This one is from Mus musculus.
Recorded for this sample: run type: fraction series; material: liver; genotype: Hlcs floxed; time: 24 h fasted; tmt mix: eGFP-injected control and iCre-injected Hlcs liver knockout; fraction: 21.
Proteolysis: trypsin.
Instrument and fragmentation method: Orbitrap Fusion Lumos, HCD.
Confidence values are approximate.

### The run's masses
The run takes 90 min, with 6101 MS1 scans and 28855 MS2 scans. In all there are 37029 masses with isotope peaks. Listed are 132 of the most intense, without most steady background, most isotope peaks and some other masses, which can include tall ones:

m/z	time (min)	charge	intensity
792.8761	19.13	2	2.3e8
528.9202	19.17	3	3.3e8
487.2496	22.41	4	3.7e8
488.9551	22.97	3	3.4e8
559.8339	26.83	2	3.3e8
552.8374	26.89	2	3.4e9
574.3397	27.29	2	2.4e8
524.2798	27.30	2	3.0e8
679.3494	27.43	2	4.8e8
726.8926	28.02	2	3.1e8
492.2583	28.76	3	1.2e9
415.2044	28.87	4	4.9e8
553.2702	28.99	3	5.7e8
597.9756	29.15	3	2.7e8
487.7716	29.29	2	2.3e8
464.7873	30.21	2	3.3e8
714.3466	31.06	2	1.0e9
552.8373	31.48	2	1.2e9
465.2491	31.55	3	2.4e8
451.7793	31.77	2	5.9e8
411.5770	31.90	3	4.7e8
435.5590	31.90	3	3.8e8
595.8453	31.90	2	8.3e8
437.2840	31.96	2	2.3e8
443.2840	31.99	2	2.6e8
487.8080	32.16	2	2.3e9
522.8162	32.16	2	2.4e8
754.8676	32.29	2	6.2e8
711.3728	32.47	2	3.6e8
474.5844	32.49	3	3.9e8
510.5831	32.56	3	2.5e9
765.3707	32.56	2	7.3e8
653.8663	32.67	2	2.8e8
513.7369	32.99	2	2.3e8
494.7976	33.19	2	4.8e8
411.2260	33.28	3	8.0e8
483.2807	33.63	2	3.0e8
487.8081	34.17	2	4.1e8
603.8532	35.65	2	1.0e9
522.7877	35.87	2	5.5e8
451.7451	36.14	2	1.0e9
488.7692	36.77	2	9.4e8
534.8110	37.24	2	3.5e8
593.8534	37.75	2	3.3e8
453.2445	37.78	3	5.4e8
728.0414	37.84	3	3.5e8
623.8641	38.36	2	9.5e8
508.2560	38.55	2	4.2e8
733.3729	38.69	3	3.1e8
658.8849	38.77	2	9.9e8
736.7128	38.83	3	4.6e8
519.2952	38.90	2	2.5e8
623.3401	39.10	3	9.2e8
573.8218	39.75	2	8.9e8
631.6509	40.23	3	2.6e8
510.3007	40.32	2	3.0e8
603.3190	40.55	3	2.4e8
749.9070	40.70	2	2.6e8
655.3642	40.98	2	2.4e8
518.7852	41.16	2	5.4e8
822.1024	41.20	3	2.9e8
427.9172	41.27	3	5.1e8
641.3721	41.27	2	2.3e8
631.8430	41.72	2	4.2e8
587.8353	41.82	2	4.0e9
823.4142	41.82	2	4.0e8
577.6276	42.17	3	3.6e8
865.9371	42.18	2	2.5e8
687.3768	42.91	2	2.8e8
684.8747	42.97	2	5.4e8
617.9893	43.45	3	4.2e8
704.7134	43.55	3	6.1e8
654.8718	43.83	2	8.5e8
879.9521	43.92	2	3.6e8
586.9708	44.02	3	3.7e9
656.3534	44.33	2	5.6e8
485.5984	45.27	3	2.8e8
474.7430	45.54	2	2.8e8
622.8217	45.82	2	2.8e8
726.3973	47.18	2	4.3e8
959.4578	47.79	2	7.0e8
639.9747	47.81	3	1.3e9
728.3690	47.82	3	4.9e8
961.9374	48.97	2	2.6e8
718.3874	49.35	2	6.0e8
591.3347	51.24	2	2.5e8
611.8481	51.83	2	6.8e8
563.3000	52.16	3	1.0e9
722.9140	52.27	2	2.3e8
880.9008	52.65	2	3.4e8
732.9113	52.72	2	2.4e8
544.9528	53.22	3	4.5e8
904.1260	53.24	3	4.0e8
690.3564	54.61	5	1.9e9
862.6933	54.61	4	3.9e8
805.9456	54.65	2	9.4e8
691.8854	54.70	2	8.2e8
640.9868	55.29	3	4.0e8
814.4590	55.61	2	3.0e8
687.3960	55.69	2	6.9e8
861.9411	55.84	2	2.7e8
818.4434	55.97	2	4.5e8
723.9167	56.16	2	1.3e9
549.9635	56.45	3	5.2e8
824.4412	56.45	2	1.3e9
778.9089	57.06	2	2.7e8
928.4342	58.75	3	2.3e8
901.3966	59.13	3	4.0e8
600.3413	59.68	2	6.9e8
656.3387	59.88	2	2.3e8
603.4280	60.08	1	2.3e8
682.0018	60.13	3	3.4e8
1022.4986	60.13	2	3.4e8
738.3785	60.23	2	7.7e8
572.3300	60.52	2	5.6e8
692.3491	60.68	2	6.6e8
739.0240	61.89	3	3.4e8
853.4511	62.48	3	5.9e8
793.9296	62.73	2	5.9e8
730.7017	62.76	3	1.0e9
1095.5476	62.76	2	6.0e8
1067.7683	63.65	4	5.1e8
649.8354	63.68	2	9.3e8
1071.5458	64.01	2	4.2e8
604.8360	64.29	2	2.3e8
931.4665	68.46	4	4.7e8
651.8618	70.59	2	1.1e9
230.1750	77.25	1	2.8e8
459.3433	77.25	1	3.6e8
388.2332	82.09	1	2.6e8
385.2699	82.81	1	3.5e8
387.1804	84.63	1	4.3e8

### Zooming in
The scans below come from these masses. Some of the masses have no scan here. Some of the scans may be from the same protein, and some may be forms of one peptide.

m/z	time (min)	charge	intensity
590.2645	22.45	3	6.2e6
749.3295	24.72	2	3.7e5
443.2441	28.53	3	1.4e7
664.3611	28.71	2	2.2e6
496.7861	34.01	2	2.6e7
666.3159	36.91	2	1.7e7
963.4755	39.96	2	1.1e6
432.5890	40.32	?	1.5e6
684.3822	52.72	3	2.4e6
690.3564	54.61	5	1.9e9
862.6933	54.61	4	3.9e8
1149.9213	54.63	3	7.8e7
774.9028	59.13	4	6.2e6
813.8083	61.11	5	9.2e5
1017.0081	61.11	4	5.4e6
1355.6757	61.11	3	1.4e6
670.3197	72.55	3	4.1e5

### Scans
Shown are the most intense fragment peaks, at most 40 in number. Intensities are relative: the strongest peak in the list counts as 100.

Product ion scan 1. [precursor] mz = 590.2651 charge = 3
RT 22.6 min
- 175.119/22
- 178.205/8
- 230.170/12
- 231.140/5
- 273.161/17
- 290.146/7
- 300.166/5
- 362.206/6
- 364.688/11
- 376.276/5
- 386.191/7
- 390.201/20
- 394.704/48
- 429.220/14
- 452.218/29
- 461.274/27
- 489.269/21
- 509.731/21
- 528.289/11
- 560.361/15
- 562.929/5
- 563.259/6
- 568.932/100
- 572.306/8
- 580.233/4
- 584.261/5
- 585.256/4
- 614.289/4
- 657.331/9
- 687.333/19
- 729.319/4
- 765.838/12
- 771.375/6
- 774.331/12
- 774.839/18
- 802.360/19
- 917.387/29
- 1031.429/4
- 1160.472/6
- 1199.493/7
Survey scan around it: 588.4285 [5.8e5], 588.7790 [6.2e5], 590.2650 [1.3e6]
Proposed peptide: [TMT6plex]-C[Carbamidomethyl]VM[Oxidation]DDDNEVRDR - 99%
Protein: Coatomer subunit gamma-1 (Copg1, Q9QZE5)
Labelled peaks: 175.119 is y(1); 230.170 is cleaved tag; 273.161 is y(4) 2+; 290.146 is y(2); 362.206 is a(1); 386.191 is y(6)-NH3 2+; 390.201 is b(1); 394.704 is y(6) 2+; 429.220 is y(3)-NH3; 452.218 is y(7) 2+; 461.274 is a(2); 489.269 is b(2); 509.731 is y(8) 2+; 528.289 is y(4)-NH3; 568.932 is p-CH4SO 3+; 572.306 is b(3)-CH4SO; 584.261 is p-H2O 3+; 657.331 is y(5)-NH3; 687.333 is b(4)-CH4SO; 771.375 is y(6)-NH3; 802.360 is b(5)-CH4SO; 917.387 is b(6)-CH4SO; 1031.429 is b(7)-CH4SO; 1160.472 is b(8)-CH4SO

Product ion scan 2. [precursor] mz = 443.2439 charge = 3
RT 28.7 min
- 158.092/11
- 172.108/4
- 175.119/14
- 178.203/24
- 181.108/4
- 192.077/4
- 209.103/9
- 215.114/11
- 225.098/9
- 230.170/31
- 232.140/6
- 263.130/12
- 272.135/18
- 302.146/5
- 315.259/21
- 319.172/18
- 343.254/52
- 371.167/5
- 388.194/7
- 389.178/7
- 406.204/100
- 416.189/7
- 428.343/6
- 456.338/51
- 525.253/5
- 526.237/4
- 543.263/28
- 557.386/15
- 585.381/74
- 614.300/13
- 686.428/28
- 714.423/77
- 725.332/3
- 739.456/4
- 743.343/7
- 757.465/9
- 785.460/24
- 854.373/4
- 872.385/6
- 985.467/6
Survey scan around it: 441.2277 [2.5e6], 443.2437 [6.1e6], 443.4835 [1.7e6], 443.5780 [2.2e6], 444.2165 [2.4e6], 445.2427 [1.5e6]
Proposed peptide: [TMT6plex]-IIEEAHSSGR - 99%
Protein: Ethanolamine-phosphate phospho-lyase (Etnppl, Q8BWU8)
Labelled peaks: 158.092 is y(1)-NH3; 175.119 is y(1); 181.108 is internal AH-CO; 209.103 is internal AH; 215.114 is y(2)-NH3; 225.098 is internal HS; 230.170 is cleaved tag; 232.140 is y(2); 263.130 is y(5)-H2O 2+; 272.135 is y(5) 2+; 302.146 is y(3)-NH3; 315.259 is a(1); 319.172 is y(3); 343.254 is b(1); 388.194 is y(4)-H2O; 389.178 is y(4)-NH3; 406.204 is y(4); 428.343 is a(2); 456.338 is b(2); 525.253 is y(5)-H2O; 526.237 is y(5)-NH3; 543.263 is y(5); 557.386 is a(3); 585.381 is b(3); 614.300 is y(6); 686.428 is a(4); 714.423 is b(4); 725.332 is y(7)-H2O; 743.343 is y(7); 757.465 is a(5); 785.460 is b(5); 854.373 is y(8)-H2O; 872.385 is y(8); 985.467 is y(9)

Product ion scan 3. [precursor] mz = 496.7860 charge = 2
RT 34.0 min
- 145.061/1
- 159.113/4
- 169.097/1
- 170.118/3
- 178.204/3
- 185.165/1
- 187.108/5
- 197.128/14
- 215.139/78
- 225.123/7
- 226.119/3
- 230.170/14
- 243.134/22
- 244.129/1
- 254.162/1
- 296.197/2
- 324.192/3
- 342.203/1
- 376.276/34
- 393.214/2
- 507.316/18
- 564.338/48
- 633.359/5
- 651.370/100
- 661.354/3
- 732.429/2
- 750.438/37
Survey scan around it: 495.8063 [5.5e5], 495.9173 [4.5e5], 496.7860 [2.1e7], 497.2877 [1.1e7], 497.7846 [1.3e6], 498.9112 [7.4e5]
Proposed peptide: EIVSGMK[TMT6plex] - 99%
Protein: Rho GDP-dissociation inhibitor 1 (Arhgdia, Q99PT1)
Labelled peaks: 145.061 is internal SG; 159.113 is internal VS-CO; 169.097 is internal VS-H2O; 187.108 is internal VS; 215.139 is a(2); 225.123 is b(2)-H2O; 226.119 is internal VSG-H2O; 230.170 is cleaved tag; 243.134 is b(2); 244.129 is internal VSG; 324.192 is b(3)-H2O; 342.203 is b(3); 376.276 is y(1); 507.316 is y(2); 564.338 is y(3); 633.359 is y(4)-H2O; 651.370 is y(4); 732.429 is y(5)-H2O; 750.438 is y(5)

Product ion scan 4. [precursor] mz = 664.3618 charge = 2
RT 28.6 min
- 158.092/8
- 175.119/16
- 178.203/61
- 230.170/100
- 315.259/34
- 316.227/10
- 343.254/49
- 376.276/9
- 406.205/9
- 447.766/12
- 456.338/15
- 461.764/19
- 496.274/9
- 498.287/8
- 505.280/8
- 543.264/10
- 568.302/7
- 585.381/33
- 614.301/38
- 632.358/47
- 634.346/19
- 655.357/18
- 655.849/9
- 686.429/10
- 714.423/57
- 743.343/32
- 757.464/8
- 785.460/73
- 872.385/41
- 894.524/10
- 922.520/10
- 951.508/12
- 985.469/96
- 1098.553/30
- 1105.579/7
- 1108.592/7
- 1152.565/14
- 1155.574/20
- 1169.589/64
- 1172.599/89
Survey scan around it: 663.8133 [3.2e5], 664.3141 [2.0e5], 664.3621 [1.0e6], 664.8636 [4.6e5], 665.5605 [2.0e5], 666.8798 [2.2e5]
The same neutral mass as scan 2, at another charge and at about the same time. Recurring here: scan 2's b(5), y(1), y(4), y(5), y(6), y(7), y(8) and y(9).
Proposed peptide: [TMT6plex]-IIEEAHSSGR - 99%
Protein: Ethanolamine-phosphate phospho-lyase (Etnppl, Q8BWU8)
Labelled peaks: 158.092 is y(1)-NH3; 175.119 is y(1); 230.170 is cleaved tag; 315.259 is a(1); 343.254 is b(1); 406.205 is y(4); 456.338 is b(2); 461.764 is b(6) 2+; 496.274 is b(7)-H2O 2+; 505.280 is b(7) 2+; 543.264 is y(5); 568.302 is b(9)-H2O 2+; 585.381 is b(3); 614.301 is y(6); 655.357 is p-H2O 2+; 655.849 is p-NH3 2+; 686.429 is a(4); 714.423 is b(4); 743.343 is y(7); 757.464 is a(5); 785.460 is b(5); 872.385 is y(8); 894.524 is a(6); 922.520 is b(6); 985.469 is y(9)

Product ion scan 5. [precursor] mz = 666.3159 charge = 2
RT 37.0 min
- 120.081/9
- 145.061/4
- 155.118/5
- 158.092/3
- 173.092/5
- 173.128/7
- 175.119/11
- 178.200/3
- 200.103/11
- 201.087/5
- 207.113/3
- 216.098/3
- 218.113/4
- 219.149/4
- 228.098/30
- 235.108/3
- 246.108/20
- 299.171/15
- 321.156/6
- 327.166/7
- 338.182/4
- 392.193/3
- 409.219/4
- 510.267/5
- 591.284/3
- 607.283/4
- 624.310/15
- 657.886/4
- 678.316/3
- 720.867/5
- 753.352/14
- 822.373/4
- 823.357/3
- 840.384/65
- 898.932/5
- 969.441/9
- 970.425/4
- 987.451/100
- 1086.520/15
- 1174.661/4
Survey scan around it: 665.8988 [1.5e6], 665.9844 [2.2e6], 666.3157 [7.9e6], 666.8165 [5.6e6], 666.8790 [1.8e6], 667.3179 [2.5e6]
Proposed peptide: SGTVFSENTAYR - 99%
Protein: Ethanolamine-phosphate phospho-lyase (Etnppl, Q8BWU8)
Labelled peaks: 120.081 is Imm-F; 145.061 is b(2); 158.092 is y(1)-NH3; 173.092 is internal TA; 175.119 is y(1); 207.113 is internal FS-CO; 216.098 is internal NT; 218.113 is a(3); 228.098 is b(3)-H2O; 235.108 is internal FS; 246.108 is b(3); 321.156 is y(2)-NH3; 327.166 is b(4)-H2O; 338.182 is y(2); 392.193 is y(3)-NH3; 409.219 is y(3); 510.267 is y(4); 607.283 is y(5)-NH3; 624.310 is y(5); 753.352 is y(6); 823.357 is y(7)-NH3; 840.384 is y(7); 969.441 is y(8)-H2O; 970.425 is y(8)-NH3; 987.451 is y(8); 1086.520 is y(9)

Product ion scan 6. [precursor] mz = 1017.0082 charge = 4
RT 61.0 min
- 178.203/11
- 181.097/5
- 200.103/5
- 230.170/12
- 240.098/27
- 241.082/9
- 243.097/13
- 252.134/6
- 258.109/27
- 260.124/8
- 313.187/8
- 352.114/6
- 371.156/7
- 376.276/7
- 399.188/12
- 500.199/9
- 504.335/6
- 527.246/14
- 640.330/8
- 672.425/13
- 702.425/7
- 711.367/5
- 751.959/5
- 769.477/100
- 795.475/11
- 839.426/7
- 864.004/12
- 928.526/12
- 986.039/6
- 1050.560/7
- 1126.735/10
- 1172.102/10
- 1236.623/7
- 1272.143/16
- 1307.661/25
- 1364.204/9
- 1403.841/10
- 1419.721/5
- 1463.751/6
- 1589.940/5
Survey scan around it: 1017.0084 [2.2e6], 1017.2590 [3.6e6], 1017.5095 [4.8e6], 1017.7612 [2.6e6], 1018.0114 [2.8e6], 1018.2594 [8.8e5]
Proposed peptide: [Acetyl]-AEQEPTAEQLAQIAAENEEDEHSVNYK[TMT6plex]PPAQK[TMT6plex] - 99%
Protein: Rho GDP-dissociation inhibitor 1 (Arhgdia, Q99PT1)
Labelled peaks: 200.103 is internal AQ; 230.170 is cleaved tag; 240.098 is internal EQ-H2O; 243.097 is b(2); 258.109 is internal EQ; 313.187 is internal QLA; 371.156 is b(3); 376.276 is y(1); 399.188 is internal EPTA; 500.199 is b(4); 504.335 is y(2); 527.246 is internal PTAEQ; 640.330 is internal PTAEQL; 672.425 is y(4); 702.425 is y(8) 2+; 751.959 is y(9) 2+; 769.477 is y(5); 795.475 is y(10) 2+; 864.004 is y(11) 2+; 928.526 is y(12) 2+; 986.039 is y(13) 2+; 1050.560 is y(14) 2+; 1126.735 is y(6); 1172.102 is y(16) 2+; 1236.623 is y(17) 2+; 1272.143 is y(18) 2+; 1307.661 is y(19) 2+; 1364.204 is y(20) 2+; 1403.841 is y(8); 1419.721 is y(21)-NH3 2+; 1463.751 is y(22) 2+; 1589.940 is y(10)

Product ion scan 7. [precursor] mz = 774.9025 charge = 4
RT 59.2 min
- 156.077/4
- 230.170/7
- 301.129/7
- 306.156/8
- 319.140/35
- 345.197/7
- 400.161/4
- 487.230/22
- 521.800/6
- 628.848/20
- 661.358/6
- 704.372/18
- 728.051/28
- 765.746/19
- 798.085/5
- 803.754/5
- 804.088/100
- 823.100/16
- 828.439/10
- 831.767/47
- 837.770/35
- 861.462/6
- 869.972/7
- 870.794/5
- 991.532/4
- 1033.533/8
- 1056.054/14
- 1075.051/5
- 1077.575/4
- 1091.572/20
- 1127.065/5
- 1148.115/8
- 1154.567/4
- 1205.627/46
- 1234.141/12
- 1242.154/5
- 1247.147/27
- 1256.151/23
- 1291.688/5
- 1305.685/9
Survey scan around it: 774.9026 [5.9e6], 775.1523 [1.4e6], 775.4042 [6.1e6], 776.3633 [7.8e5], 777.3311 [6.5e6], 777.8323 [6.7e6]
Proposed peptide: [TMT6plex]-DK[TMT6plex]PENVDITREPEEALDTVPAHY - 99%
Protein: 6-phosphofructo-2-kinase/fructose-2,6-bisphosphatase 1 (Pfkfb1, P70266)
Labelled peaks: 230.170 is cleaved tag; 301.129 is y(2)-H2O; 306.156 is internal PAH; 319.140 is y(2); 345.197 is b(1); 487.230 is y(4); 521.800 is b(5) 2+; 628.848 is b(7) 2+; 661.358 is b(13) 3+; 704.372 is b(14) 3+; 728.051 is b(15) 3+; 765.746 is b(16) 3+; 804.088 is b(17) 3+; 837.770 is b(18) 3+; 869.972 is b(11)-NH3 2+; 870.794 is b(19) 3+; 991.532 is b(13) 2+; 1056.054 is b(14) 2+; 1091.572 is b(15) 2+; 1148.115 is b(16) 2+; 1205.627 is b(17) 2+; 1247.147 is b(18)-H2O 2+; 1256.151 is b(18) 2+; 1305.685 is b(19) 2+

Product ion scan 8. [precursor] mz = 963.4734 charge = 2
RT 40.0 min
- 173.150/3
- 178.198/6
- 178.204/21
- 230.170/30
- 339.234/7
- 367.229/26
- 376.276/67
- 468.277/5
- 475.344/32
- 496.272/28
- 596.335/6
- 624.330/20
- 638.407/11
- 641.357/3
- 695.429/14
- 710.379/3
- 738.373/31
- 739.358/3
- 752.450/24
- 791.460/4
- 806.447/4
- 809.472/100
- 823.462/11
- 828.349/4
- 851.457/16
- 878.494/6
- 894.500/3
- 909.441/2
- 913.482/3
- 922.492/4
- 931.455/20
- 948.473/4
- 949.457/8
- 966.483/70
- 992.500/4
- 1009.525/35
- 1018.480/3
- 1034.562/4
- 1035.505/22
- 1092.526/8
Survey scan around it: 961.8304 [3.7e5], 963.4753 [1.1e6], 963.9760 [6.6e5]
Proposed peptide: [TMT6plex]-HEQNIDC[Trioxidation]GGGYVK[TMT6plex] - 90%
Protein: Calreticulin (Calr, P14211)
Labelled peaks: 230.170 is cleaved tag; 339.234 is a(1); 367.229 is b(1); 376.276 is y(1); 468.277 is a(2); 475.344 is y(2); 496.272 is b(2); 596.335 is a(3); 624.330 is b(3); 638.407 is y(3); 695.429 is y(4); 710.379 is a(4); 738.373 is b(4); 752.450 is y(5); 809.472 is y(6); 823.462 is a(5); 851.457 is b(5); 948.473 is b(6)-H2O; 949.457 is b(6)-NH3; 966.483 is b(6)

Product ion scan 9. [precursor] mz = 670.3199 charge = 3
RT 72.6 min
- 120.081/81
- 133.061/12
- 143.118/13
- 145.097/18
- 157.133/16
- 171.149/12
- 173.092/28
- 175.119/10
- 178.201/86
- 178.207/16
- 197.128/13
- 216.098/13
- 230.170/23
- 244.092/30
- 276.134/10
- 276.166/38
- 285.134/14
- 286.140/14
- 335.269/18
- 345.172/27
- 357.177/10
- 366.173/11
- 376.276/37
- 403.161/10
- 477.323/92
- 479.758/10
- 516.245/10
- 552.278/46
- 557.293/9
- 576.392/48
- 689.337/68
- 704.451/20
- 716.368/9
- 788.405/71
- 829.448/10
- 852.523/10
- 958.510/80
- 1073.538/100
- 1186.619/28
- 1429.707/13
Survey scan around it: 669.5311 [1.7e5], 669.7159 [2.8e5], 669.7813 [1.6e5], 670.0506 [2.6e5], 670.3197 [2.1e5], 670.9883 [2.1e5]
Proposed peptide: unidentified

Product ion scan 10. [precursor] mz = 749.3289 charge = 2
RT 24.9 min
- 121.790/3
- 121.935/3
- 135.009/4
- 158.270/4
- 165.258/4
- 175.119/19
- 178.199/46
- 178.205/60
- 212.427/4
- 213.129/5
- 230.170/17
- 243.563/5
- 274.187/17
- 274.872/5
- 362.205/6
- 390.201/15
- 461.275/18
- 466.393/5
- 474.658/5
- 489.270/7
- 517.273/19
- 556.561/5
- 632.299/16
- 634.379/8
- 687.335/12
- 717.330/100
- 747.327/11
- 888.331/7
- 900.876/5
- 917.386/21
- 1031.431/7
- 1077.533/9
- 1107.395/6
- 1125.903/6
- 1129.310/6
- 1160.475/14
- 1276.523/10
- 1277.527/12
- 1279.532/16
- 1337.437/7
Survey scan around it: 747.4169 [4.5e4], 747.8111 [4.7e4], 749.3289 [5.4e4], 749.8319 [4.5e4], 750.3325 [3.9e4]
Against scan 1, this peptide measures about 271.13 Da lighter. The peaks in common include that scan's b(1), b(2) and y(1).
Proposed peptide: [TMT6plex]-C[Carbamidomethyl]VM[Oxidation]DDDNEVR - 99%
Protein: Coatomer subunit gamma-1 (Copg1, Q9QZE5)
Labelled peaks: 175.119 is y(1); 230.170 is cleaved tag; 274.187 is y(2); 362.205 is a(1); 390.201 is b(1); 461.275 is a(2); 489.270 is b(2); 517.273 is y(4); 632.299 is y(5); 687.335 is b(4)-CH4SO; 717.330 is p-CH4SO 2+; 747.327 is y(6); 917.386 is b(6)-CH4SO; 1031.431 is b(7)-CH4SO; 1160.475 is b(8)-CH4SO

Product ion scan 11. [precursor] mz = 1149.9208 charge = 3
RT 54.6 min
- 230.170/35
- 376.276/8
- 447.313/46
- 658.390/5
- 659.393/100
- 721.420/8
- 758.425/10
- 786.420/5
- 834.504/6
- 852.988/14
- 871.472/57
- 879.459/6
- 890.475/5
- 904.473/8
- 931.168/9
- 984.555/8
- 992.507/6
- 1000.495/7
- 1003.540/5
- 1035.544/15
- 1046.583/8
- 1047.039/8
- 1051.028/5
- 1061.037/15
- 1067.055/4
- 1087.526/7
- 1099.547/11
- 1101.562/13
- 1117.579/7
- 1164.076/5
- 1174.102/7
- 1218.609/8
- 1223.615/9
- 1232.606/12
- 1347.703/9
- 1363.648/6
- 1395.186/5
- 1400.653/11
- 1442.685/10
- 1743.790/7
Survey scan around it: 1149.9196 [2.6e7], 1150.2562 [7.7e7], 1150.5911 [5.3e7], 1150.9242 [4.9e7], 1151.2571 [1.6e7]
Proposed peptide: IDDPTDSK[TMT6plex]PEDWDK[TMT6plex]PEHIPDPDAK[TMT6plex] - 99%
Protein: Calreticulin (Calr, P14211)
Labelled peaks: 230.170 is cleaved tag; 376.276 is y(1); 447.313 is y(2); 659.393 is y(4); 721.420 is internal K[TMT6plex]PEH; 758.425 is internal PTDSK[TMT6plex]; 852.988 is y(11) 2+; 871.472 is y(6); 984.555 is y(7); 1000.495 is internal PEDWDK[TMT6plex]; 1003.540 is y(13) 2+; 1035.544 is y(21) 3+; 1051.028 is b(14) 2+; 1099.547 is b(15) 2+; 1101.562 is b(8); 1164.076 is b(16) 2+; 1174.102 is y(16) 2+; 1232.606 is b(17) 2+; 1347.703 is y(10); 1395.186 is b(20) 2+; 1442.685 is b(11); 1743.790 is b(13)

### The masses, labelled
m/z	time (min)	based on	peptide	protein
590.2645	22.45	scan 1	[TMT6plex]-C[Carbamidomethyl]VM[Oxidation]DDDNEVRDR	Copg1
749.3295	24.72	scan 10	[TMT6plex]-C[Carbamidomethyl]VM[Oxidation]DDDNEVR	Copg1
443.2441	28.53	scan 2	[TMT6plex]-IIEEAHSSGR	Etnppl
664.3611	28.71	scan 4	[TMT6plex]-IIEEAHSSGR	Etnppl
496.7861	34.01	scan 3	EIVSGMK[TMT6plex]	Arhgdia
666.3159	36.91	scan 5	SGTVFSENTAYR	Etnppl
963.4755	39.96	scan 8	[TMT6plex]-HEQNIDC[Trioxidation]GGGYVK[TMT6plex]	Calr
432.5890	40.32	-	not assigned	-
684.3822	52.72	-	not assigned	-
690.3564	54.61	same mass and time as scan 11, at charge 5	IDDPTDSK[TMT6plex]PEDWDK[TMT6plex]PEHIPDPDAK[TMT6plex]	Calr
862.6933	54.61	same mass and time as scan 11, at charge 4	IDDPTDSK[TMT6plex]PEDWDK[TMT6plex]PEHIPDPDAK[TMT6plex]	Calr
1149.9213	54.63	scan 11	IDDPTDSK[TMT6plex]PEDWDK[TMT6plex]PEHIPDPDAK[TMT6plex]	Calr
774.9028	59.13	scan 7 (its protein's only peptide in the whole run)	[TMT6plex]-DK[TMT6plex]PENVDITREPEEALDTVPAHY	Pfkfb1 (rests on one peptide)
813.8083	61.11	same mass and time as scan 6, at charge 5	[Acetyl]-AEQEPTAEQLAQIAAENEEDEHSVNYK[TMT6plex]PPAQK[TMT6plex]	Arhgdia
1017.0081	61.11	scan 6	[Acetyl]-AEQEPTAEQLAQIAAENEEDEHSVNYK[TMT6plex]PPAQK[TMT6plex]	Arhgdia
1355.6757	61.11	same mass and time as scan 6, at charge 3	[Acetyl]-AEQEPTAEQLAQIAAENEEDEHSVNYK[TMT6plex]PPAQK[TMT6plex]	Arhgdia
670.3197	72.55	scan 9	not assigned	-

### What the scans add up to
- Scans 1 and 10: 2 peptides of Coatomer subunit gamma-1 (Copg1, Q9QZE5). These scans cover residues 516-527 of its 874 residues.
- Scans 2, 4 and 5: 2 peptides of Ethanolamine-phosphate phospho-lyase (Etnppl, Q8BWU8). These scans cover residues 196-205 and 444-455 of its 499 residues.
- Scans 3 and 6: 2 peptides of Rho GDP-dissociation inhibitor 1 (Arhgdia, Q99PT1). These scans cover residues 2-33 and 121-127 of its 204 residues.
- Scans 8 and 11: 2 peptides of Calreticulin (Calr, P14211). These scans cover residues 99-111 and 225-248 of its 416 residues.